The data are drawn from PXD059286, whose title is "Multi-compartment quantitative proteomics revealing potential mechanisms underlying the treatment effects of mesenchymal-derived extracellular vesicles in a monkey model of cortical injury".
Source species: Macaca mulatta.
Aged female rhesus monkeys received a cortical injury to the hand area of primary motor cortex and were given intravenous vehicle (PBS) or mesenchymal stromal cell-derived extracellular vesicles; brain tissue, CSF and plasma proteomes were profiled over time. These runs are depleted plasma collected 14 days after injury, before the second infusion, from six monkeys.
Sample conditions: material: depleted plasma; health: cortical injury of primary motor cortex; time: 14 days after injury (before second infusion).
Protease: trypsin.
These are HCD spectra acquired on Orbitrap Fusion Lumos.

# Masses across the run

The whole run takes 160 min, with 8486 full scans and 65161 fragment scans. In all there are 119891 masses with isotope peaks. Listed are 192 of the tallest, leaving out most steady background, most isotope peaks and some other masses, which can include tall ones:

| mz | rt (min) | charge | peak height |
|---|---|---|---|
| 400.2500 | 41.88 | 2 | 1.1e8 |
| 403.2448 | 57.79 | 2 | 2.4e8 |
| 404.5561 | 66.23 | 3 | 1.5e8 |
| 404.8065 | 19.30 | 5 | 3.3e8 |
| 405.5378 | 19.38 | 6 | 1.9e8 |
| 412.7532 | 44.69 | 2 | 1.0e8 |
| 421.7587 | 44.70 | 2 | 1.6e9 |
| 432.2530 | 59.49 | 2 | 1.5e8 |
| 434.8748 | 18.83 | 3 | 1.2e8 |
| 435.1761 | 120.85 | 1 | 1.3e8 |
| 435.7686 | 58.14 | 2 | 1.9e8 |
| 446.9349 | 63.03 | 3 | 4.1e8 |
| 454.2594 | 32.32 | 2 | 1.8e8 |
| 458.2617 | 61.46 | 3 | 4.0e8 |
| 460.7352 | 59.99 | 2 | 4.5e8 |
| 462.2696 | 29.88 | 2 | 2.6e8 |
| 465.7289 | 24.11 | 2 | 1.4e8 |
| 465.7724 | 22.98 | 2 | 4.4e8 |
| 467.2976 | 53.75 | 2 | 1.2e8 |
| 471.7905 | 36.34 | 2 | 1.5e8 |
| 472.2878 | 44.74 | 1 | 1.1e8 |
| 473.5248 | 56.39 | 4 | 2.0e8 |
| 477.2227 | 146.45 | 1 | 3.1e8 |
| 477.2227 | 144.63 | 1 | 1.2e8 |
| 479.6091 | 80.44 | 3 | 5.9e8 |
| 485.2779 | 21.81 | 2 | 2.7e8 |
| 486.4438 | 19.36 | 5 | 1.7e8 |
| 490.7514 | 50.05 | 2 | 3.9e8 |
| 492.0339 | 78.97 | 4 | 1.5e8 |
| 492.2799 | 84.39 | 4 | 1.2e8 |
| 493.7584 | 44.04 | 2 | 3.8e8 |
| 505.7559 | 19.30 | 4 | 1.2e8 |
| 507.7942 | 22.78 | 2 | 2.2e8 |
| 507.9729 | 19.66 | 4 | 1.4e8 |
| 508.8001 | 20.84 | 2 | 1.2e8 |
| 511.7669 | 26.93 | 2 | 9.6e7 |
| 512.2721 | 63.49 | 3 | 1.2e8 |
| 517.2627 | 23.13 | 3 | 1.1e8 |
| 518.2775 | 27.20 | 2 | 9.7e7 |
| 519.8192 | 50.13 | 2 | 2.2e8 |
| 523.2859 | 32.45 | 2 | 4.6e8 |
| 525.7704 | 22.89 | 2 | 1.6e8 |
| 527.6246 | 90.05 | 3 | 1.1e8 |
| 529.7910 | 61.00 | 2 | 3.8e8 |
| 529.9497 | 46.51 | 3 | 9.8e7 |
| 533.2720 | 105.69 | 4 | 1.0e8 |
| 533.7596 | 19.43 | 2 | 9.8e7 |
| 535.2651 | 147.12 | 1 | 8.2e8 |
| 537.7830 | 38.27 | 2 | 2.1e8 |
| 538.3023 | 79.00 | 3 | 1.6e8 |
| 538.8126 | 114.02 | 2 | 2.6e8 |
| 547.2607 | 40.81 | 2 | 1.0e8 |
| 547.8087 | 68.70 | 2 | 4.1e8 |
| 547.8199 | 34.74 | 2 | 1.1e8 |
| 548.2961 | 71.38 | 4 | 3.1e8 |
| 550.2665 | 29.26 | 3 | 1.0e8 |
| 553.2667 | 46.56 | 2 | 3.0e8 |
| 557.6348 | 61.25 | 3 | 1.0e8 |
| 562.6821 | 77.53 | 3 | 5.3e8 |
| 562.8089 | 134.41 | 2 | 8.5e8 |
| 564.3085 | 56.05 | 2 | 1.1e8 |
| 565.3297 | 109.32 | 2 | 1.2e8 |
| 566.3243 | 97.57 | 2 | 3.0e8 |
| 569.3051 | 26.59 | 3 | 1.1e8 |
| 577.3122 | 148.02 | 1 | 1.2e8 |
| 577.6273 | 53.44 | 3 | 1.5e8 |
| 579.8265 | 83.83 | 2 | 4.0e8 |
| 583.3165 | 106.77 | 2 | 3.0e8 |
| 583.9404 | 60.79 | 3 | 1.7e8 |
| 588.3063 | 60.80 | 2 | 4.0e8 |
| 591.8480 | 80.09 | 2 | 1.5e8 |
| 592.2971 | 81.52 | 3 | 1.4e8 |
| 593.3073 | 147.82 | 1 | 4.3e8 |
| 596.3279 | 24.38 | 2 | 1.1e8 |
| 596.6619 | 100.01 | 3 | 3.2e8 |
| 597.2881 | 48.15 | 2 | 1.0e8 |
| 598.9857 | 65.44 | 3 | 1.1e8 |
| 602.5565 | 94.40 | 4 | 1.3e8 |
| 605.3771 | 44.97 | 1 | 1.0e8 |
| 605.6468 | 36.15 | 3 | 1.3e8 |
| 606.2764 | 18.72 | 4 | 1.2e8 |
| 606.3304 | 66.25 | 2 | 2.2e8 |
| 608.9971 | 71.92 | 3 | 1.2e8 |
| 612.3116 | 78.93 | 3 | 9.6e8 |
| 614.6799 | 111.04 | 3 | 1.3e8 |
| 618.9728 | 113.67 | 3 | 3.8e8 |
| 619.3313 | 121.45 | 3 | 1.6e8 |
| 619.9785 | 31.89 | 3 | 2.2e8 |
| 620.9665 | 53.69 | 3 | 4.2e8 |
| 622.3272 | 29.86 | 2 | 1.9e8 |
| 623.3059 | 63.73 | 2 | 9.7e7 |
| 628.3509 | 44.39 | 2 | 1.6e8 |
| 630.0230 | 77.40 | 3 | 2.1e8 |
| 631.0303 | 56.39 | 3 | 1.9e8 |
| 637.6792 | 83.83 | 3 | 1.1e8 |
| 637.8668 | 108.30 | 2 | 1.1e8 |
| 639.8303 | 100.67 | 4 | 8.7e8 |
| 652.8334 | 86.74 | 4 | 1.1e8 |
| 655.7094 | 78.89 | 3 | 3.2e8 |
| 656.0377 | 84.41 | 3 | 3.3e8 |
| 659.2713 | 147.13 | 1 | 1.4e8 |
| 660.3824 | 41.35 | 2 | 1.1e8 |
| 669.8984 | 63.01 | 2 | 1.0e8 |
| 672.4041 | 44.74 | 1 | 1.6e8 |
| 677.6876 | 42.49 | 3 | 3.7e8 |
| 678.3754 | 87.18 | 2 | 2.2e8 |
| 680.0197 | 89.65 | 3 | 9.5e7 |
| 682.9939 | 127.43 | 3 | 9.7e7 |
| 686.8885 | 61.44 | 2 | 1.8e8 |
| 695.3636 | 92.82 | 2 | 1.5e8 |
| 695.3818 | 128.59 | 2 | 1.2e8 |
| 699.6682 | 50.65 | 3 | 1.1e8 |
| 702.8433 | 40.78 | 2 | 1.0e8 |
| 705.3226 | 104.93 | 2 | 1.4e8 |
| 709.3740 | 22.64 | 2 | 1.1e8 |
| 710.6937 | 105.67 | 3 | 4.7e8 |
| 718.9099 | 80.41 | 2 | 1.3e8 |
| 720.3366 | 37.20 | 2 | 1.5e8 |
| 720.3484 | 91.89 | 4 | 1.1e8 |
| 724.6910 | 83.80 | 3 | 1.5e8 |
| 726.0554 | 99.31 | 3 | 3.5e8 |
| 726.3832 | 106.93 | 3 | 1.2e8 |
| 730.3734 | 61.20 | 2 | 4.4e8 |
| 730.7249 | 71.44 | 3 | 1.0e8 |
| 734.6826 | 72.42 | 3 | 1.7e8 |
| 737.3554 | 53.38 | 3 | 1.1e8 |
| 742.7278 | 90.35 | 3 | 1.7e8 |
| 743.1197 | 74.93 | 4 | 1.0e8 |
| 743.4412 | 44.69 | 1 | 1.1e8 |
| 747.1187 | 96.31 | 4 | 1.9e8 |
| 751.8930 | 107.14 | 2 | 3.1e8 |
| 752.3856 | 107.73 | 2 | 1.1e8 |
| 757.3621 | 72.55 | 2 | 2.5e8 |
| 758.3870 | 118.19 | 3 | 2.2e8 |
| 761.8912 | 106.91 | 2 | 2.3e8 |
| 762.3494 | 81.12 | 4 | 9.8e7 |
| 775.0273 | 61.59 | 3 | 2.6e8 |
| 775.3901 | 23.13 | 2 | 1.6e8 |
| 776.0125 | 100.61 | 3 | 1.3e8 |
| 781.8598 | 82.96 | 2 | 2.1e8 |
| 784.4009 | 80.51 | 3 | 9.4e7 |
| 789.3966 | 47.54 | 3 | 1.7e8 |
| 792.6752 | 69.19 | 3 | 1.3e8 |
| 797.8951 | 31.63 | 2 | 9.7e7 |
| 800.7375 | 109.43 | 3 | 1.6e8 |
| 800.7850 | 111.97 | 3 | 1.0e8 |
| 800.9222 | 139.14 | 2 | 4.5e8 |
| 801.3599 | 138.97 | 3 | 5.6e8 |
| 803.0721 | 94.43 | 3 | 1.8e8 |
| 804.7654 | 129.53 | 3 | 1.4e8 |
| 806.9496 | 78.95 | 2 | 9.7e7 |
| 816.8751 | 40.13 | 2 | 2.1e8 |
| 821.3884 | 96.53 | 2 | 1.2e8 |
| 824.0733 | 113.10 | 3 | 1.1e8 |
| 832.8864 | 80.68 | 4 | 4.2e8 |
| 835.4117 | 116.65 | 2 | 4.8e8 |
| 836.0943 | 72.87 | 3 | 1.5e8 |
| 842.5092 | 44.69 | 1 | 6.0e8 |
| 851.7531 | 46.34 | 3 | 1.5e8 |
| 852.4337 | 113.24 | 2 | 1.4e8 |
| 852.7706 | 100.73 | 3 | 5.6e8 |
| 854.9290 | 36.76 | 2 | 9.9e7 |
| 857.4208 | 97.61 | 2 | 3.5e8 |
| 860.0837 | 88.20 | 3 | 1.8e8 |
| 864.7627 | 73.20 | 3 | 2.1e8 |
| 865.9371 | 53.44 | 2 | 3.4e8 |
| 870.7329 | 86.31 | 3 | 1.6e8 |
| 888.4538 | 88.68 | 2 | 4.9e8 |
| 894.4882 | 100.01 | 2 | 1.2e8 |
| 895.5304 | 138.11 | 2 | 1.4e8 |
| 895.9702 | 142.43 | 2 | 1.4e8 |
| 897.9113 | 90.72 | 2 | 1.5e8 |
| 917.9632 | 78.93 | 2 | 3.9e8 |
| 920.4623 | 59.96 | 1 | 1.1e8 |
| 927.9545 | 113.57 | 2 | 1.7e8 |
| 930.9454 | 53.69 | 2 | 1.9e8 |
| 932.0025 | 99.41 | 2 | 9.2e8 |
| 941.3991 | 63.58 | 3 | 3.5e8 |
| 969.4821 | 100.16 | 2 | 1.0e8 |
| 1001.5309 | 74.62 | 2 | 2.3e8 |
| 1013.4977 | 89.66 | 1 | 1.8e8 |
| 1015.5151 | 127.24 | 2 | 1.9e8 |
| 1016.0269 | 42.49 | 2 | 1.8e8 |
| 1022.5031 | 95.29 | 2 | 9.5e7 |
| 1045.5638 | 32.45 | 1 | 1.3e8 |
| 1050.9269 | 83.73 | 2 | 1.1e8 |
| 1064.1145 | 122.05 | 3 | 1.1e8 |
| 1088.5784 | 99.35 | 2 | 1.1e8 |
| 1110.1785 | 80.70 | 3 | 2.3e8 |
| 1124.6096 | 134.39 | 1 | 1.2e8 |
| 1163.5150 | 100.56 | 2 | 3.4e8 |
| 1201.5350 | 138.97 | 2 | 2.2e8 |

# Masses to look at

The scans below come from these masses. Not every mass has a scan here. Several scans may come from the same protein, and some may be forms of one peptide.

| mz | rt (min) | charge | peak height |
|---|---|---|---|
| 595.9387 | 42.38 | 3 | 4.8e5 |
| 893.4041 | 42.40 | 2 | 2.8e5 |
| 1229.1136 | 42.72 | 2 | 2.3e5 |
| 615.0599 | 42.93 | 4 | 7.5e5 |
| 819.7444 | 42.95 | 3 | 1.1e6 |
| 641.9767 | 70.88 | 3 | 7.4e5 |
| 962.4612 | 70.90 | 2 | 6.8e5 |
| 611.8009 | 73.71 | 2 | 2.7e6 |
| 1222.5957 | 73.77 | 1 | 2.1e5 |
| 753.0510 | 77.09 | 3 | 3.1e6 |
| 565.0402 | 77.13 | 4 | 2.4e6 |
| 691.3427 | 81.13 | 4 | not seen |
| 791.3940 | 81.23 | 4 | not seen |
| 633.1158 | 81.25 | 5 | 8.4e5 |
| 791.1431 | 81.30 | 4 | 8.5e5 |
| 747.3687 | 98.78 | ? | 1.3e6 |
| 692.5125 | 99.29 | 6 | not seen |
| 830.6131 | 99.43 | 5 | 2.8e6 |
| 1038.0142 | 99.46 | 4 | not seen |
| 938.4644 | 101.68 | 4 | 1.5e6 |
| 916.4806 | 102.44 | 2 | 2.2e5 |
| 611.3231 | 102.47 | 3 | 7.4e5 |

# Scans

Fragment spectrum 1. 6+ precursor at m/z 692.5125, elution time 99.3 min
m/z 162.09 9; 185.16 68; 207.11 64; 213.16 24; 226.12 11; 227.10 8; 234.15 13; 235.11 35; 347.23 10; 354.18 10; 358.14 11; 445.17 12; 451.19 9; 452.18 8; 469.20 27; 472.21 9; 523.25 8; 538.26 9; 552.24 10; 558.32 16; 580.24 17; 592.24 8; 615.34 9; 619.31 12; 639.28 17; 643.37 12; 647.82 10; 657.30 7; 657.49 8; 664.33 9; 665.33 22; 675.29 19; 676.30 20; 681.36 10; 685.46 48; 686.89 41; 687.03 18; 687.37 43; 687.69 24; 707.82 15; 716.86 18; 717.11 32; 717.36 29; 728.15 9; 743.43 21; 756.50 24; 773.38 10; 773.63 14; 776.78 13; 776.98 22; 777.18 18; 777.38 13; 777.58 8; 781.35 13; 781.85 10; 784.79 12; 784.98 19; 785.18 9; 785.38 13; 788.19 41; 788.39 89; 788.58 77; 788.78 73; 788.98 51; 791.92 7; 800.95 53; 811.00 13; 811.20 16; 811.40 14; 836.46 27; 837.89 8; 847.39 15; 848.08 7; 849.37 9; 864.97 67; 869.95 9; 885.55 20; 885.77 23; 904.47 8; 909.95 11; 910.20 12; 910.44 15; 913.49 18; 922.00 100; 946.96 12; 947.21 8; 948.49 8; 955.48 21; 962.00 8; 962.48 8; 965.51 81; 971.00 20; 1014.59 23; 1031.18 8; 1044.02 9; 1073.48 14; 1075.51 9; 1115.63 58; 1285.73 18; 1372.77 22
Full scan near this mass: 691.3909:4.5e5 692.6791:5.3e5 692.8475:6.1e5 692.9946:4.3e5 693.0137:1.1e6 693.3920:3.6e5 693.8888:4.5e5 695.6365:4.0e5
Top hit: VLGPFC(cam)GEKAPEPINTQSHSVLILFHSDNSGENRGWR as its M+1 isotope 90%
Source protein: Mannan-binding lectin serine protease 1 (MASP1, A0A5F8A9D1)
Fragment ions: y9 (1075.51) | y9^2 (538.26) | y11^2 (639.28) | y12^2 (707.82) | y12^3 (472.21) | y13^2 (781.35) | y14^2 (837.89) | y18^2 (1044.02) | y25^3 (955.48) | b2 (213.16) | b20^3 (717.36) | a2 (185.16)

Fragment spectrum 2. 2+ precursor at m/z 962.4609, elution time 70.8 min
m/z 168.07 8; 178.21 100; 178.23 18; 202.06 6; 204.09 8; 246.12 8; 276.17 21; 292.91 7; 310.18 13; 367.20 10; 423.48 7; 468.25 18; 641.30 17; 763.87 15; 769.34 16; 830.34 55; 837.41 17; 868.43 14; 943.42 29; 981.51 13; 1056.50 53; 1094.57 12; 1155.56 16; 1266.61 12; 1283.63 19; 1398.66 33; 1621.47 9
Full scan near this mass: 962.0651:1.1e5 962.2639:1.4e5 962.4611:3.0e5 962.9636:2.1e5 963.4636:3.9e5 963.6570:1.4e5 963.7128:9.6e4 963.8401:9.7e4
Top hit: YSFKDQVLISC(cam)DTGYK 99%
Source protein: Mannan-binding lectin serine protease 1 (MASP1, A0A5F8A9D1)
Fragment ions: y2 (310.18) | y3 (367.20) | y4 (468.25) | y7 (830.34) | y8 (943.42) | y9 (1056.50) | y10 (1155.56) | y11 (1283.63) | y12 (1398.66) | y13^2 (763.87) | y14^2 (837.41) | b5 (641.30) | b6 (769.34) | b7 (868.43) | b8 (981.51) | b9 (1094.57) | y11-NH3 (1266.61) | internal FK (276.17)

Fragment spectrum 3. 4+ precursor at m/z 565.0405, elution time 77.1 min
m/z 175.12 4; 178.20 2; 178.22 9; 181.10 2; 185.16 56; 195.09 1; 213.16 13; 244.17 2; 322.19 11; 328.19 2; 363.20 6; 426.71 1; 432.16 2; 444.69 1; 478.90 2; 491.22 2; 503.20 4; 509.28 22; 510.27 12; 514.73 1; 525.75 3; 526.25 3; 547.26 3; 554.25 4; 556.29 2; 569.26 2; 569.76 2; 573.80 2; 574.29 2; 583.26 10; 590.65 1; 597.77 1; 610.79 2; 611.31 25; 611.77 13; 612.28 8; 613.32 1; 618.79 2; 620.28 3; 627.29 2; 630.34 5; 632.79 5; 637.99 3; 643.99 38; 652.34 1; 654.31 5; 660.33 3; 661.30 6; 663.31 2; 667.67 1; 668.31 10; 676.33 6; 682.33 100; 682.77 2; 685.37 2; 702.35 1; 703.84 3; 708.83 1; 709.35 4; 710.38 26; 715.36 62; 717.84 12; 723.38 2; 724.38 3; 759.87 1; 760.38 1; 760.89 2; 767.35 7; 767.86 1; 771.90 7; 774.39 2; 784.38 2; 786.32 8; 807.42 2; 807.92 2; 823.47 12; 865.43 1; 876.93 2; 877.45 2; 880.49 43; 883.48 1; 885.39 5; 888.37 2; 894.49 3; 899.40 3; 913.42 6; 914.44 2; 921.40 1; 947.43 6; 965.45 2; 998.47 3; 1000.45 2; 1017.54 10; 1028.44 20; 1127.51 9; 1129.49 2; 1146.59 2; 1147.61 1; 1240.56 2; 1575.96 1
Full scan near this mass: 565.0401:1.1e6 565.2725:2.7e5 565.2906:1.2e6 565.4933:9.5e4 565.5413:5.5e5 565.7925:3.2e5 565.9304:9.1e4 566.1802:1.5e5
Top hit: IVDC(cam)RAPGELEHGLVTFSTR 99%
Source protein: Mannan-binding lectin serine protease 1 (MASP1, A0A5F8A9D1)
Fragment ions: y1 (175.12) | y3 (363.20) | y4 (510.27) | y5 (611.31) | y6 (710.38) | y7 (823.47) | y8 (880.49) | y9 (1017.54) | y9^2 (509.28) | y10 (1146.59) | y10^2 (573.80) | y11^2 (630.34) | y13^2 (723.38) | y14^2 (771.90) | y15^2 (807.42) | y16^3 (590.65) | y17^3 (643.99) | y18^3 (682.33) | b2 (213.16) | b3 (328.19) | b6 (715.36) | b9 (998.47) | b10^2 (556.29) | b13^2 (717.84) | b13^3 (478.90) | b14^2 (774.39) | b5-NH3 (627.29) | b8-NH3^2 (426.71) | b9-NH3^2 (491.22) | b13-H2O^2 (708.83) | b16-H2O^2 (865.43) | a2 (185.16) | internal HG (195.09) | internal DC(cam)R (432.16) | internal DC(cam)RA (503.20) | internal PGELEH (663.31) | y15^2+i (807.92)

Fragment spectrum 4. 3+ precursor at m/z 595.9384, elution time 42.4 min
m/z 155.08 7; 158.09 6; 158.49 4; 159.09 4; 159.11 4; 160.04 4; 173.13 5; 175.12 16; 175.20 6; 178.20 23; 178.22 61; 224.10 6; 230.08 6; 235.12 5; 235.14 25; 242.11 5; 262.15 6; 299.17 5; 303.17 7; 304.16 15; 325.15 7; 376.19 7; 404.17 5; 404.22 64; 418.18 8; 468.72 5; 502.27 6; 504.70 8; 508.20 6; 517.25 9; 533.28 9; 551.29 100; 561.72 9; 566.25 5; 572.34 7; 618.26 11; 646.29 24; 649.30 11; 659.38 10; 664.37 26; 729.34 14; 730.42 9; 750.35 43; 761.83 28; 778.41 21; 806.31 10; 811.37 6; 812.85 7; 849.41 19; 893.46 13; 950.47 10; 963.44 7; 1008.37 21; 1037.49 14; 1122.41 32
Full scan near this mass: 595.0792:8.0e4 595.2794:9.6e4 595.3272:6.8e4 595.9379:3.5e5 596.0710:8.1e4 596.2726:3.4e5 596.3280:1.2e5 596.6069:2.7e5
Top hit: TC(cam)RVEC(cam)SDNLFTQR 99%
Source protein: Mannan-binding lectin serine protease 1 (MASP1, A0A5F8A9D1)
Fragment ions: y1 (175.12) | y2 (303.17) | y3 (404.22) | y4 (551.29) | y5 (664.37) | y6 (778.41) | b3 (418.18) | b4 (517.25) | b5 (646.29) | b6 (806.31) | b8 (1008.37) | b8^2 (504.70) | b9 (1122.41) | b9^2 (561.72) | b10^2 (618.26) | y1-NH3 (158.09) | y4-H2O (533.28) | y8-NH3 (963.44) | internal DN (230.08)

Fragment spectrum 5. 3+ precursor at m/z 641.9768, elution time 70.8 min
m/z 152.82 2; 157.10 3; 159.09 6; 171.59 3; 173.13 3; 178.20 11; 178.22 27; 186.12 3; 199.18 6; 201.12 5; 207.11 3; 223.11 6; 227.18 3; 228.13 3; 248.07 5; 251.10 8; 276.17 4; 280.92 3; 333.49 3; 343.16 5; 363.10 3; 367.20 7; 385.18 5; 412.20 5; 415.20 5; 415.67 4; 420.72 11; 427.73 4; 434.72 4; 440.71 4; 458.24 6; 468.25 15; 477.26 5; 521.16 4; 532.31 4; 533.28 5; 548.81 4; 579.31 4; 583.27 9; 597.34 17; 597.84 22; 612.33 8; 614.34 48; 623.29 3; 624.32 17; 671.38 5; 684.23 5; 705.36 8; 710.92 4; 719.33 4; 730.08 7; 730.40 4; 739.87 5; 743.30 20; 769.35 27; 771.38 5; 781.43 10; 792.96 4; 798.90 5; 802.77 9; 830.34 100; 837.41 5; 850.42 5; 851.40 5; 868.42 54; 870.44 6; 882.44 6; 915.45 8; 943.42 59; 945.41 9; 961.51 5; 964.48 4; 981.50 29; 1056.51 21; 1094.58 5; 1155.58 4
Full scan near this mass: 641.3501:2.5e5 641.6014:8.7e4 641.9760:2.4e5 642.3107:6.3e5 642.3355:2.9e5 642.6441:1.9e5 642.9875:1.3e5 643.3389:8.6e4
Same neutral mass as scan 2, at another charge and at about the same time. Shared peaks include scan 2's b9, y3, y4, y7, y8, y9, y10 and y14^2.
Top hit: YSFKDQVLISC(cam)DTGYK 99%
Source protein: Mannan-binding lectin serine protease 1 (MASP1, A0A5F8A9D1)
Fragment ions: y3 (367.20) | y4 (468.25) | y5 (583.27) | y6 (743.30) | y7 (830.34) | y7^2 (415.67) | y8 (943.42) | y9 (1056.51) | y10 (1155.58) | y14^2 (837.41) | b2 (251.10) | b6 (769.35) | b6^2 (385.18) | b7 (868.42) | b7^2 (434.72) | b8 (981.50) | b9 (1094.58) | b5-H2O (623.29) | b7-H2O (850.42) | b7-NH3 (851.40) | b8-NH3 (964.48) | a2 (223.11) | internal IS-CO (173.13) | internal LI-CO (199.18) | internal IS (201.12) | internal LI (227.18) | internal QV (228.13) | internal SC(cam) (248.07) | internal FK (276.17) | internal DQV (343.16)

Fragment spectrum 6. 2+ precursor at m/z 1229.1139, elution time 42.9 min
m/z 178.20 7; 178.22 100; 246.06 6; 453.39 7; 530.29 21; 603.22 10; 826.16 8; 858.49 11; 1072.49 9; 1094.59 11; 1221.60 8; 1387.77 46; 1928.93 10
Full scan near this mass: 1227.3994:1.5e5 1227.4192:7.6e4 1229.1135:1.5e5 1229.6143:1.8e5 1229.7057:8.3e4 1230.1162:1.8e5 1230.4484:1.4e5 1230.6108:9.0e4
Top hit: AAGNEC(cam)PELQPPVHGKIEPSQAK 60%
Source protein: Mannan-binding lectin serine protease 1 (MASP1, A0A5F8A9D1), if the peptide is right
Fragment ions: y5 (530.29) | y10 (1094.59) | y13 (1387.77) | b6 (603.22)

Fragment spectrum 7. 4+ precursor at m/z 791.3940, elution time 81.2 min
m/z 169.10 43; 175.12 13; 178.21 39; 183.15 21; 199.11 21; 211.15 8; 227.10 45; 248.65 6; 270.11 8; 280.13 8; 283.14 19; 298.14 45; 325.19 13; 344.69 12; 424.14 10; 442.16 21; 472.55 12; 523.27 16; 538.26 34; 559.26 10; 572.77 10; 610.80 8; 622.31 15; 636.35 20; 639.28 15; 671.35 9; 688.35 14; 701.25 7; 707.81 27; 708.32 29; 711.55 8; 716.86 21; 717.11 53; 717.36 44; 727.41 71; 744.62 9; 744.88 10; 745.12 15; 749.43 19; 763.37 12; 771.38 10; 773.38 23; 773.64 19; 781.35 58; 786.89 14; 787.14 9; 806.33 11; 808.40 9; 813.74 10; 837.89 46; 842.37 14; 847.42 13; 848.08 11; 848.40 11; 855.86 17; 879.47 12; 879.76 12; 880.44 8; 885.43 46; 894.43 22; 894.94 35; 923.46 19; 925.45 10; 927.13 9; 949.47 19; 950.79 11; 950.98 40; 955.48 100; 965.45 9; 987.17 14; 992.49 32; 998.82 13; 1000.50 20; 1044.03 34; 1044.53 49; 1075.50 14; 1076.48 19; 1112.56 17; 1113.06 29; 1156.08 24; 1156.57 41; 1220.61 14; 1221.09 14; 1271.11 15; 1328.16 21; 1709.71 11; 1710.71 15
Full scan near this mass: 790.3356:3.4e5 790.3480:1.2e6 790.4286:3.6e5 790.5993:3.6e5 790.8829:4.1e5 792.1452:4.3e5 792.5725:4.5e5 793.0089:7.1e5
Top hit: APEPINTQSHSVLILFHSDNSGENRGWR as its M+1 isotope 98%
Source protein: Mannan-binding lectin serine protease 1 (MASP1, A0A5F8A9D1)
Fragment ions: y1 (175.12) | y5^2 (344.69) | y11^2 (639.28) | y12^2 (707.81) | y13^2 (781.35) | y14^2 (837.89) | y15^2 (894.43) | y16^2 (950.98) | y17^2 (1000.50) | y19^2 (1112.56) | y20^2 (1156.08) | y21^3 (813.74) | y22^3 (847.42) | y23^3 (885.43) | y25^3 (955.48) | y25^4 (716.86) | y27^4 (773.38) | b2 (169.10) | b3 (298.14) | b10^2 (538.26) | b19^2 (1044.03) | b3-H2O (280.13) | b11-H2O^2 (572.77) | parent-NH3^4 (786.89) | internal PIN (325.19) | y12^2+i (708.32) | y25^4+i (717.11) | y25^4+2i (717.36) | y27^4+i (773.64) | parent-NH3^4+i (787.14) | y15^2+i (894.94) | b19^2+i (1044.53) | y19^2+i (1113.06)

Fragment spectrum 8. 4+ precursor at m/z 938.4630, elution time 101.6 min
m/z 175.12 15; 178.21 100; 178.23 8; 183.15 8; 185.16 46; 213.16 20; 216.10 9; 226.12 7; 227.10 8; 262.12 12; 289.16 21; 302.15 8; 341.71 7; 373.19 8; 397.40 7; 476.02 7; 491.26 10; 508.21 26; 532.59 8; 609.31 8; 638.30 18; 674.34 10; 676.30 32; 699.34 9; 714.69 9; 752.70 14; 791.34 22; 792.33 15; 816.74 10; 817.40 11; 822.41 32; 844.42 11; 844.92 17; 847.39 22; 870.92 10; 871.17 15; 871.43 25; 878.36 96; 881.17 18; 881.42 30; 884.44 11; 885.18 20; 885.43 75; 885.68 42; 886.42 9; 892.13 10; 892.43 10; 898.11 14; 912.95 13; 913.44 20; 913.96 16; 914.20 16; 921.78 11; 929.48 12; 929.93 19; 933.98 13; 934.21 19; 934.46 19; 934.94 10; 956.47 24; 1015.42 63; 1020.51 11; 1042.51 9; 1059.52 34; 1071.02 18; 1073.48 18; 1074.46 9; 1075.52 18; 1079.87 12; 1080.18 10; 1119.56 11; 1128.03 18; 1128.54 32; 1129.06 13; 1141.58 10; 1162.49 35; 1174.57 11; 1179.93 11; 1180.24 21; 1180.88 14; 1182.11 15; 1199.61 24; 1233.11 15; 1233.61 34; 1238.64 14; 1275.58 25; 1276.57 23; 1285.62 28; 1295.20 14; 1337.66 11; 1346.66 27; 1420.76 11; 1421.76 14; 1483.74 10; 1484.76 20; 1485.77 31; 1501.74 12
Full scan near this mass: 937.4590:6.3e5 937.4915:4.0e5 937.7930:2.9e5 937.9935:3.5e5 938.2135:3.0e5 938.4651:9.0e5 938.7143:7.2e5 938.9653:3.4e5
Top hit: VLGPFC(cam)GEKAPEPIN(deam)TQSHSVLILFHSDNSGENR 55%; else VLGPFC(cam)GEKAPEPINTQSHSVLILFHSDNSGENR as its M+1 isotope 40%
The extra dalton could be deamidation or an isotope peak.
Source protein: Mannan-binding lectin serine protease 1 (MASP1, A0A5F8A9D1)
Fragment ions (first sequence): y1 (175.12) | y2 (289.16) | y6 (676.30) | y7 (791.34) | y8 (878.36) | y9 (1015.42) | y9^2 (508.21) | y10 (1162.49) | y11 (1275.58) | y11^2 (638.30) | y13 (1501.74) | y15^2 (844.42) | y16^2 (912.95) | y17^2 (956.47) | y18^2 (1020.51) | y19^2 (1071.02) | y20^2 (1128.54) | y20^3 (752.70) | y22^2 (1233.61) | y24^2 (1346.66) | y24^3 (898.11) | y25^3 (921.78) | y31^4 (871.17) | y32^3 (1180.24) | y32^4 (885.43) | b2 (213.16) | b6 (674.34) | b10 (1059.52) | b12 (1285.62) | b22^2 (1182.11) | b23^2 (1238.64) | b24^2 (1295.20) | y13-H2O (1483.74) | y24-H2O^2 (1337.66) | b10-NH3 (1042.51) | a2 (185.16) | parent-NH3^4 (934.21) | internal QS (216.10) | internal PE (227.10) | internal GPF (302.15) | y15^2+i (844.92) | y31^4+i (871.43) | y32^4+i (885.68) | y16^2+i (913.44) | parent-NH3^4+i (934.46)

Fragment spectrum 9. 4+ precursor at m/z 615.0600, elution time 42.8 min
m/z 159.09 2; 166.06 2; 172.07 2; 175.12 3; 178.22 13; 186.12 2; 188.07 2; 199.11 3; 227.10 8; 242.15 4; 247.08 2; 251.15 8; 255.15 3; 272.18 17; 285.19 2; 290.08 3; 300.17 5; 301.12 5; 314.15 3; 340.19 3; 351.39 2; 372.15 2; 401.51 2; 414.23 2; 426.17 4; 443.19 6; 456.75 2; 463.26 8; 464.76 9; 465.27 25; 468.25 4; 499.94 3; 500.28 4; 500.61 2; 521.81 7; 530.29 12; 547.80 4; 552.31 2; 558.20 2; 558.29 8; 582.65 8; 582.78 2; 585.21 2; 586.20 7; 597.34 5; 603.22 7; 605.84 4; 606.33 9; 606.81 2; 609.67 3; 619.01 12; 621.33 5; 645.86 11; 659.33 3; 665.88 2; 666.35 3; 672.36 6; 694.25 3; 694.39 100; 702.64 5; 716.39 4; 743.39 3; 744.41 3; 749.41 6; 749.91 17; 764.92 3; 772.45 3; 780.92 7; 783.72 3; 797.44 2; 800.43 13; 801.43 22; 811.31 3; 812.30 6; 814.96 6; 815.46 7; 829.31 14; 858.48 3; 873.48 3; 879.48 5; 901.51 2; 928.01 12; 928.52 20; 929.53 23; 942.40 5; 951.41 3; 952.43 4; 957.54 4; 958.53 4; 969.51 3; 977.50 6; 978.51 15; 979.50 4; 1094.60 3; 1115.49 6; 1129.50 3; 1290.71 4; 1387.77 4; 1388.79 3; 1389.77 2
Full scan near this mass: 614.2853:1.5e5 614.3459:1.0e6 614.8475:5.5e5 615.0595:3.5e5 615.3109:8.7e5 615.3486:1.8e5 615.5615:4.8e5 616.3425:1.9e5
Top hit: AAGNEC(cam)PELQPPVHGKIEPSQAK 99%
Source protein: Mannan-binding lectin serine protease 1 (MASP1, A0A5F8A9D1)
Fragment ions: y5 (530.29) | y6 (659.33) | y9 (957.54) | y10 (1094.60) | y10^2 (547.80) | y11^2 (597.34) | y12 (1290.71) | y12^2 (645.86) | y13 (1387.77) | y13^2 (694.39) | y13^3 (463.26) | y15^2 (814.96) | y16^2 (879.48) | y17^2 (928.01) | y17^3 (619.01) | y18^3 (672.36) | b4 (314.15) | b5 (443.19) | b6 (603.22) | b8 (829.31) | b9 (942.40) | y14-H2O^2 (749.41) | y14-NH3^2 (749.91) | b5-NH3 (426.17) | b6-H2O (585.21) | b6-NH3 (586.20) | b8-H2O (811.31) | b8-NH3 (812.30) | internal GN (172.07) | internal GK (186.12) | internal PE-CO (199.11) | internal PE (227.10) | internal LQ (242.15) | internal EC(cam) (290.08) | internal GNE (301.12) | internal PEL (340.19) | internal PELQ (468.25) | y15^2+i (815.46) | y17^2+i (928.52)

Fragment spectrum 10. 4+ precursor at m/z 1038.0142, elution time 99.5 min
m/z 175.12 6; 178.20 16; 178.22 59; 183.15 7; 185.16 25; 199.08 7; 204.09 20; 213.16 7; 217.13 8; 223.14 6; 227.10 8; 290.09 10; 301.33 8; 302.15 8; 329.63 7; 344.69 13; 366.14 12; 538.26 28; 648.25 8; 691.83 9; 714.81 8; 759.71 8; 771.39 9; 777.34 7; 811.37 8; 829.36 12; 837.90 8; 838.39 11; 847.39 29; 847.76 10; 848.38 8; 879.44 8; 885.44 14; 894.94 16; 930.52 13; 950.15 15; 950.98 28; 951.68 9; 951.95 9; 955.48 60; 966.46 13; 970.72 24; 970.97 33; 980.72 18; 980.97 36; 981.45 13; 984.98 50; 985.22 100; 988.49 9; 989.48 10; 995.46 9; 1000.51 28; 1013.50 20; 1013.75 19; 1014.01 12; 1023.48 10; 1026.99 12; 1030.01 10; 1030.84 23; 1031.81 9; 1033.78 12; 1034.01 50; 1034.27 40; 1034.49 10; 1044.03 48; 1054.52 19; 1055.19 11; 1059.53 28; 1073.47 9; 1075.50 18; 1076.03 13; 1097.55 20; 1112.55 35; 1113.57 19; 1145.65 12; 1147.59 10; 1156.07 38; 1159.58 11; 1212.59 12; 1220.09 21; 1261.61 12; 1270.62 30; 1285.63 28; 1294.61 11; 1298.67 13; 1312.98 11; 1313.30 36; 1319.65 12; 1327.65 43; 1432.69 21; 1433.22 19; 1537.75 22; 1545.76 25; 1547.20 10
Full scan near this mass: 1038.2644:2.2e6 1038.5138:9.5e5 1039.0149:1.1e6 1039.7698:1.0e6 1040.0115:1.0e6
Top hit: VLGPFC(cam)GEKAPEPINTQSHSVLILFHSDNSGENRGWR 99%
Source protein: Mannan-binding lectin serine protease 1 (MASP1, A0A5F8A9D1)
Fragment ions: y1 (175.12) | y5^2 (344.69) | y9 (1075.50) | y9^2 (538.26) | y14^2 (837.90) | y16^2 (950.98) | y17^2 (1000.51) | y18^2 (1044.03) | y19^2 (1112.55) | y20^2 (1156.07) | y21^2 (1220.09) | y22^2 (1270.62) | y23^2 (1327.65) | y23^3 (885.44) | y25^3 (955.48) | y27^2 (1545.76) | y27^3 (1030.84) | y28^3 (1054.52) | y32^3 (1212.59) | y33^3 (1261.61) | y34^4 (970.72) | y35^3 (1312.98) | y35^4 (984.98) | b2 (213.16) | b9 (988.49) | b10 (1059.53) | b12 (1285.63) | b28^2 (1537.75) | b19-NH3^2 (1023.48) | a2 (185.16) | internal GPF (302.15) | y14^2+i (838.39) | y34^4+i (970.97) | y35^4+i (985.22)

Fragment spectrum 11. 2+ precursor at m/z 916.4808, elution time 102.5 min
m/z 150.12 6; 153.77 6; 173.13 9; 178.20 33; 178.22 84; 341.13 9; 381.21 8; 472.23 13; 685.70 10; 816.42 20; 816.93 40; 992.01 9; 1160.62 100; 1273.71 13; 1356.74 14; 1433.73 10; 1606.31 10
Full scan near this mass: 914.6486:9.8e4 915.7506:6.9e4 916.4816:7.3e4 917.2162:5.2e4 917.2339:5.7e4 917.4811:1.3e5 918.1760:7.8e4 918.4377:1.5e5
Top hit: SLPTC(cam)LPVC(cam)GLPKFSR 90%
Source protein: Mannan-binding lectin serine protease 1 (MASP1, A0A5F8A9D1)
Fragment ions: y10 (1160.62) | y11 (1273.71) | y12 (1433.73) | y14^2 (816.42) | b4-H2O (381.21) | a2 (173.13) | internal LPTC(cam) (472.23)

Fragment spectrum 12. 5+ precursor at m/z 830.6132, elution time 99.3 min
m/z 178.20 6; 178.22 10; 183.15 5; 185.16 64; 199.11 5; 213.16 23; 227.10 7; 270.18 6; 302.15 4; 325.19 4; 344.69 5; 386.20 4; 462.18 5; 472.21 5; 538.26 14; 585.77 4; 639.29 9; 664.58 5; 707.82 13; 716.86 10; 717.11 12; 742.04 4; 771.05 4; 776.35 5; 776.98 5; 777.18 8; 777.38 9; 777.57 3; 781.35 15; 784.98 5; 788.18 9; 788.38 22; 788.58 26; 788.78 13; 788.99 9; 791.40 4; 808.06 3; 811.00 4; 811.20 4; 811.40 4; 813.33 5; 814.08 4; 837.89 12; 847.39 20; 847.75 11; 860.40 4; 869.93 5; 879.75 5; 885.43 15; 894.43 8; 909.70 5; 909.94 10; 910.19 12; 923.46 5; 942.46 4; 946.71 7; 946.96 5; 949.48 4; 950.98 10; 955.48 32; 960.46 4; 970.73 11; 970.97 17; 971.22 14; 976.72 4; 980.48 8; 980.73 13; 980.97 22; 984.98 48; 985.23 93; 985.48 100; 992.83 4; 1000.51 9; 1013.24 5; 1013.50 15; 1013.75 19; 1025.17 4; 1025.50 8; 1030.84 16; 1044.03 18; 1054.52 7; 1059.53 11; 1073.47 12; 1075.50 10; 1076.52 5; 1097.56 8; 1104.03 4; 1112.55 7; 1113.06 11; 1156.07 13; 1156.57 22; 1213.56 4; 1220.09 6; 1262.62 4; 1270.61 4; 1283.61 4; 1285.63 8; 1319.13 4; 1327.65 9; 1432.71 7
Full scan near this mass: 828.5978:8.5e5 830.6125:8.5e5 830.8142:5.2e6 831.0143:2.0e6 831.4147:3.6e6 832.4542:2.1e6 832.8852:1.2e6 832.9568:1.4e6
The same neutral mass as scan 10, in a different charge state and at about the same time. Recurring here: that scan's y20^2, y21^2, y22^2, y23^2, y23^3, y25^3, y27^3 and y28^3.
Top hit: VLGPFC(cam)GEKAPEPINTQSHSVLILFHSDNSGENRGWR 99%
Source protein: Mannan-binding lectin serine protease 1 (MASP1, A0A5F8A9D1)
Fragment ions: y5^2 (344.69) | y9 (1075.50) | y9^2 (538.26) | y11^2 (639.29) | y12^2 (707.82) | y12^3 (472.21) | y13^2 (781.35) | y14^2 (837.89) | y15^2 (894.43) | y16^2 (950.98) | y17^2 (1000.51) | y18^2 (1044.03) | y19^2 (1112.55) | y19^3 (742.04) | y20^2 (1156.07) | y20^3 (771.05) | y21^2 (1220.09) | y22^2 (1270.61) | y23^2 (1327.65) | y23^3 (885.43) | y25^2 (1432.71) | y25^3 (955.48) | y27^3 (1030.84) | y28^3 (1054.52) | y35^5 (788.18) | b2 (213.16) | b3 (270.18) | b8 (860.40) | b10 (1059.53) | b11 (1156.57) | b12 (1285.63) | b28^3 (1025.50) | y16-NH3^2 (942.46) | y19-NH3^2 (1104.03) | y23-NH3^2 (1319.13) | a2 (185.16) | internal GPF (302.15) | internal PIN (325.19) | internal GEKA (386.20) | y35^5+i (788.38) | y35^5+2i (788.58) | y35^5+3i (788.78) | y19^2+i (1113.06)

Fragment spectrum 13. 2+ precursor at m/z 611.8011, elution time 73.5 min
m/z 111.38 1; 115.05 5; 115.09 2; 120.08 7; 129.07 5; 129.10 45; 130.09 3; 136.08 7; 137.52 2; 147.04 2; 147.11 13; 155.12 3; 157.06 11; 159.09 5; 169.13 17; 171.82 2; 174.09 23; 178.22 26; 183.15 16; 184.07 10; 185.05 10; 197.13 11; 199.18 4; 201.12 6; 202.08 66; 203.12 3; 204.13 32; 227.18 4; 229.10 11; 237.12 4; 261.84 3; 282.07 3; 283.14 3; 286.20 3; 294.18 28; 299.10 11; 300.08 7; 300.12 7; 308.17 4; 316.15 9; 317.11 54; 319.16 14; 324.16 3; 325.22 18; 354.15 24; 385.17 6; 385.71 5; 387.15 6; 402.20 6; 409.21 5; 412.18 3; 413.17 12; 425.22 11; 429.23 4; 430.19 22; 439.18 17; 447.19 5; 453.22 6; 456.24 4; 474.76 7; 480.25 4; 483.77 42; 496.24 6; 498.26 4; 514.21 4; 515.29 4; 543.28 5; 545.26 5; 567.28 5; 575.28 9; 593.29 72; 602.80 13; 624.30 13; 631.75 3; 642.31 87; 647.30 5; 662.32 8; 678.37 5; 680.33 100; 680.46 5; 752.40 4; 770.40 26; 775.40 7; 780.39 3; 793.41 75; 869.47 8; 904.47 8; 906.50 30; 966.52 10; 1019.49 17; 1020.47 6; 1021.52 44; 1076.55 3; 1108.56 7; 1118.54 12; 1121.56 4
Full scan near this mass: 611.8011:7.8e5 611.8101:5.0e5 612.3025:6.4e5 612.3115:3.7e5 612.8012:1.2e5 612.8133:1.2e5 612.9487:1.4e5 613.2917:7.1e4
Top hit: NSDLLSPSDFK 99%
Source protein: Mannan-binding lectin serine protease 1 (MASP1, A0A5F8A9D1)
Fragment ions: y1 (147.11) | y2 (294.18) | y3 (409.21) | y4 (496.24) | y5 (593.29) | y6 (680.33) | y7 (793.41) | y8 (906.50) | y9 (1021.52) | y10 (1108.56) | b2 (202.08) | b3 (317.11) | b4 (430.19) | b5 (543.28) | y1-H2O (129.10) | y1-NH3 (130.09) | y5-H2O (575.28) | y6-H2O (662.32) | y7-H2O (775.40) | b2-H2O (184.07) | b2-NH3 (185.05) | b3-H2O (299.10) | b3-NH3 (300.08) | b4-H2O (412.18) | b4-NH3 (413.17) | a2 (174.09) | a4 (402.20) | internal LL-CO (199.18) | internal LS (201.12) | internal LL (227.18) | internal PSD (300.12) | internal SDL (316.15) | internal SPSD (387.15) | internal SDLL (429.23) | internal PSDF (447.19) | imm F (120.08)

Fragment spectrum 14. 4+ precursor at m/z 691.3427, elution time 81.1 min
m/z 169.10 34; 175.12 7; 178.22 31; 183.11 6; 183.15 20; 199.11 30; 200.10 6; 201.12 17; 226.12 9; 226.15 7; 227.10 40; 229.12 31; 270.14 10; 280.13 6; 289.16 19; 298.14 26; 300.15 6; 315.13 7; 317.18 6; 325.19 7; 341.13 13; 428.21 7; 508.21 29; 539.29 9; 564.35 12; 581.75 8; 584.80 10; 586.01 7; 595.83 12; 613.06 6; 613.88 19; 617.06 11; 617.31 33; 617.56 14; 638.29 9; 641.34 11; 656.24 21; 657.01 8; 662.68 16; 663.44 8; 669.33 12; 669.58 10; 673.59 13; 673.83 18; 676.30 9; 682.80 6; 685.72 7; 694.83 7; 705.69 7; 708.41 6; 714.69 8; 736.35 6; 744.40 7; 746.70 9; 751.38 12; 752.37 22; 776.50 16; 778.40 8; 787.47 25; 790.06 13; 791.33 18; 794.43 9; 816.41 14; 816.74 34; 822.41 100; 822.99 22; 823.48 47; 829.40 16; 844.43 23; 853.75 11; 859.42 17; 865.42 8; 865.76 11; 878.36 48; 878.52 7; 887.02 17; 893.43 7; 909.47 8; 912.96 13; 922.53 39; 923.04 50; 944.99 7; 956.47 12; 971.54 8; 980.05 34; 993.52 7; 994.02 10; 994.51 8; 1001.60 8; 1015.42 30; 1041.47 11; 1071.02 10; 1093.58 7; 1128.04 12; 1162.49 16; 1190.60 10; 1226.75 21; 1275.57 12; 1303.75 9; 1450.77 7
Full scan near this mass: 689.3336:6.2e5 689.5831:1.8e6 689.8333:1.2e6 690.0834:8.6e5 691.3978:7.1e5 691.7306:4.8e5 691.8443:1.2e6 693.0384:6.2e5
Top hit: APEPINTQSHSVLILFHSDNSGENR 99%
Source protein: Mannan-binding lectin serine protease 1 (MASP1, A0A5F8A9D1)
Fragment ions: y1 (175.12) | y2 (289.16) | y6 (676.30) | y7 (791.33) | y8 (878.36) | y9 (1015.42) | y9^2 (508.21) | y10 (1162.49) | y10^2 (581.75) | y11 (1275.57) | y11^2 (638.29) | y12^2 (694.83) | y13^2 (751.38) | y15^2 (844.43) | y16^2 (912.96) | y17^2 (956.47) | y19^2 (1071.02) | y20^2 (1128.04) | y20^3 (752.37) | y21^3 (790.06) | y22^3 (822.41) | y22^4 (617.06) | y23^3 (865.42) | y24^4 (673.59) | b2 (169.10) | b3 (298.14) | b14^2 (744.40) | b3-H2O (280.13) | a3 (270.14) | internal PIN (325.19) | y24^4+i (673.83)

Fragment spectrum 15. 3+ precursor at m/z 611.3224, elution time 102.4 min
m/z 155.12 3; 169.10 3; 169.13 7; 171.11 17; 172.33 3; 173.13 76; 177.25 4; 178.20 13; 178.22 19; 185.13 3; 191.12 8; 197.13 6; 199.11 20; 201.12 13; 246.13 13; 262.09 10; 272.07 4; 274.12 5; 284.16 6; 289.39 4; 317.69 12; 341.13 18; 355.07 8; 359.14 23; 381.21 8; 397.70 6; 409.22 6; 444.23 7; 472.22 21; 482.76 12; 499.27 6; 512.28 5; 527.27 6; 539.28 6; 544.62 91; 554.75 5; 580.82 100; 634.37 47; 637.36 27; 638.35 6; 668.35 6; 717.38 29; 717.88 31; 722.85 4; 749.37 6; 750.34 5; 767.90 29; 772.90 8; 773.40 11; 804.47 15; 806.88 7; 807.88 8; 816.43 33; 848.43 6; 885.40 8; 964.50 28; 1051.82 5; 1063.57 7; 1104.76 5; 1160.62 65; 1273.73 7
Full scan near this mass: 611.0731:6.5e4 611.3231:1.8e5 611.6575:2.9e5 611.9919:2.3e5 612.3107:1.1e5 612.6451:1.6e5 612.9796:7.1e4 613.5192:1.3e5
Top hit: SLPTC(cam)LPVC(cam)GLPKFSR 99%
Source protein: Mannan-binding lectin serine protease 1 (MASP1, A0A5F8A9D1)
Fragment ions: y3 (409.22) | y5 (634.37) | y5^2 (317.69) | y7 (804.47) | y8 (964.50) | y8^2 (482.76) | y9 (1063.57) | y10 (1160.62) | y10^2 (580.82) | y11^2 (637.36) | y12^2 (717.38) | y13^2 (767.90) | y14^2 (816.43) | y14^3 (544.62) | b2 (201.12) | b4-H2O (381.21) | a2 (173.13) | internal PV-CO (169.13) | internal GL (171.11) | internal PV (197.13) | internal PT (199.11) | internal C(cam)L-CO (246.13) | internal TC(cam) (262.09) | internal C(cam)L (274.12) | internal PTC(cam)-H2O (341.13) | internal PTC(cam) (359.14) | internal LPTC(cam) (472.22) | internal PTC(cam)LPV (668.35) | y12^2+i (717.88)

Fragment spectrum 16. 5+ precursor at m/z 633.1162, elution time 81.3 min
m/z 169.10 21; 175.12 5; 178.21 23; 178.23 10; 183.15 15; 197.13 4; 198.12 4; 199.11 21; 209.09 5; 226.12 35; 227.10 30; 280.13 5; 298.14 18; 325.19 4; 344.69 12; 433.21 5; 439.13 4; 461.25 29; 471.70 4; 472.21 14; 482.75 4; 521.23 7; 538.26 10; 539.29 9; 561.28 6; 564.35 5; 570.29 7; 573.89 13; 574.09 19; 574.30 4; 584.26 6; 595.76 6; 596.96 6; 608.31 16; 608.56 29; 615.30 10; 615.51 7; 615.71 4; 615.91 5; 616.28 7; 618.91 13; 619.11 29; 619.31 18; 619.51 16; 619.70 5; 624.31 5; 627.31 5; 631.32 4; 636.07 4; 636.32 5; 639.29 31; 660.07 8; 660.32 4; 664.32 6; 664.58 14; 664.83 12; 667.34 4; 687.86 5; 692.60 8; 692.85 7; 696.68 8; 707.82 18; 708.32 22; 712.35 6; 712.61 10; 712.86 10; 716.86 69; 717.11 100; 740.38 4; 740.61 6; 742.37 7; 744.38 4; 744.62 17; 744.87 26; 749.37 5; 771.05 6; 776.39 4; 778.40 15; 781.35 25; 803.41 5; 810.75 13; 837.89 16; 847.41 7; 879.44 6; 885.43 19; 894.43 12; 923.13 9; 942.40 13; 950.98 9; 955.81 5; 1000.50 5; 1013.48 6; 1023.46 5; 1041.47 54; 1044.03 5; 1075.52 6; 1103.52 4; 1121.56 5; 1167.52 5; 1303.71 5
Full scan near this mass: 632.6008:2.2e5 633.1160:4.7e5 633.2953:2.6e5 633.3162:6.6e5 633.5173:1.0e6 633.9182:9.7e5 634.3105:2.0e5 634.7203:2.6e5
Relative to scan 14, this peptide measures about 399.20 Da heavier. Recurring here: scan 14's b2, b3, b14^2 and y1. Moved by the same mass, divided by the ion's charge: that scan's y9^2 to 707.82 (y12^2 here), y10^2 to 781.35 (y13^2 here), y11^2 to 837.89 (y14^2 here), y12^2 to 894.43 (y15^2 here), y13^2 to 950.98 (y16^2 here).
Top hit: APEPINTQSHSVLILFHSDNSGENRGWR 99%
Source protein: Mannan-binding lectin serine protease 1 (MASP1, A0A5F8A9D1)
Fragment ions: y1 (175.12) | y5^2 (344.69) | y10^2 (595.76) | y11^2 (639.29) | y12^2 (707.82) | y12^3 (472.21) | y13^2 (781.35) | y13^3 (521.23) | y14^2 (837.89) | y15^2 (894.43) | y16^2 (950.98) | y17^2 (1000.50) | y17^3 (667.34) | y20^3 (771.05) | y22^3 (847.41) | y23^3 (885.43) | y24^3 (923.13) | y27^5 (618.91) | b2 (169.10) | b3 (298.14) | b10 (1075.52) | b10^2 (538.26) | b12^2 (631.32) | b13^2 (687.86) | b14^2 (744.38) | b19^2 (1044.03) | b3-H2O (280.13) | internal PIN (325.19) | y27^5+i (619.11) | y27^5+2i (619.31) | y27^5+3i (619.51) | y12^2+i (708.32)

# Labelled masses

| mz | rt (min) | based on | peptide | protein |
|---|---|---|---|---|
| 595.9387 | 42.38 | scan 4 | TC(cam)RVEC(cam)SDNLFTQR | MASP1 |
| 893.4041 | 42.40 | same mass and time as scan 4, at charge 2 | TC(cam)RVEC(cam)SDNLFTQR | MASP1 |
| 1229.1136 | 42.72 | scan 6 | AAGNEC(cam)PELQPPVHGKIEPSQAK (uncertain) | MASP1, if the peptide is right |
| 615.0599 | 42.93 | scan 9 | AAGNEC(cam)PELQPPVHGKIEPSQAK | MASP1 |
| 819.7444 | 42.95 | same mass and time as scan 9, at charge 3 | AAGNEC(cam)PELQPPVHGKIEPSQAK | MASP1 |
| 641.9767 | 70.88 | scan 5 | YSFKDQVLISC(cam)DTGYK | MASP1 |
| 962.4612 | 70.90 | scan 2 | YSFKDQVLISC(cam)DTGYK | MASP1 |
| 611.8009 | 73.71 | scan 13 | NSDLLSPSDFK | MASP1 |
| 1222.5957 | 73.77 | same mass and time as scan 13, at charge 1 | NSDLLSPSDFK | MASP1 |
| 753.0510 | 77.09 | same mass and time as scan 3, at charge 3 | IVDC(cam)RAPGELEHGLVTFSTR | MASP1 |
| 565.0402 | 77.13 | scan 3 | IVDC(cam)RAPGELEHGLVTFSTR | MASP1 |
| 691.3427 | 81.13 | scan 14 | APEPINTQSHSVLILFHSDNSGENR | MASP1 |
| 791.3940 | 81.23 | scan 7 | APEPINTQSHSVLILFHSDNSGENRGWR as its M+1 isotope | MASP1 |
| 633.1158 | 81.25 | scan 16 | APEPINTQSHSVLILFHSDNSGENRGWR | MASP1 |
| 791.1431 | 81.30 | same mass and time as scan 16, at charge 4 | APEPINTQSHSVLILFHSDNSGENRGWR | MASP1 |
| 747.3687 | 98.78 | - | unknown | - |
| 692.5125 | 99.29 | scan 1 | VLGPFC(cam)GEKAPEPINTQSHSVLILFHSDNSGENRGWR as its M+1 isotope | MASP1 |
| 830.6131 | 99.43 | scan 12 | VLGPFC(cam)GEKAPEPINTQSHSVLILFHSDNSGENRGWR | MASP1 |
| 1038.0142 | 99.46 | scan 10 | VLGPFC(cam)GEKAPEPINTQSHSVLILFHSDNSGENRGWR | MASP1 |
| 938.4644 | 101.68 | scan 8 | VLGPFC(cam)GEKAPEPIN(deam)TQSHSVLILFHSDNSGENR (uncertain) | MASP1 |
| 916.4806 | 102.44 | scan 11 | SLPTC(cam)LPVC(cam)GLPKFSR | MASP1 |
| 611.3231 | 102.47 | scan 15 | SLPTC(cam)LPVC(cam)GLPKFSR | MASP1 |

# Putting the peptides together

- Scans 1, 2, 3, 4, 5, 7, 8, 9, 10, 11, 12, 13, 14, 15 and 16: 10 peptides of Mannan-binding lectin serine protease 1 (MASP1, A0A5F8A9D1). These scans cover residues 180-193, 255-291, 296-334, 364-383, 428-443 and 505-515 of its 699 residues. Scan 6 may belong here too.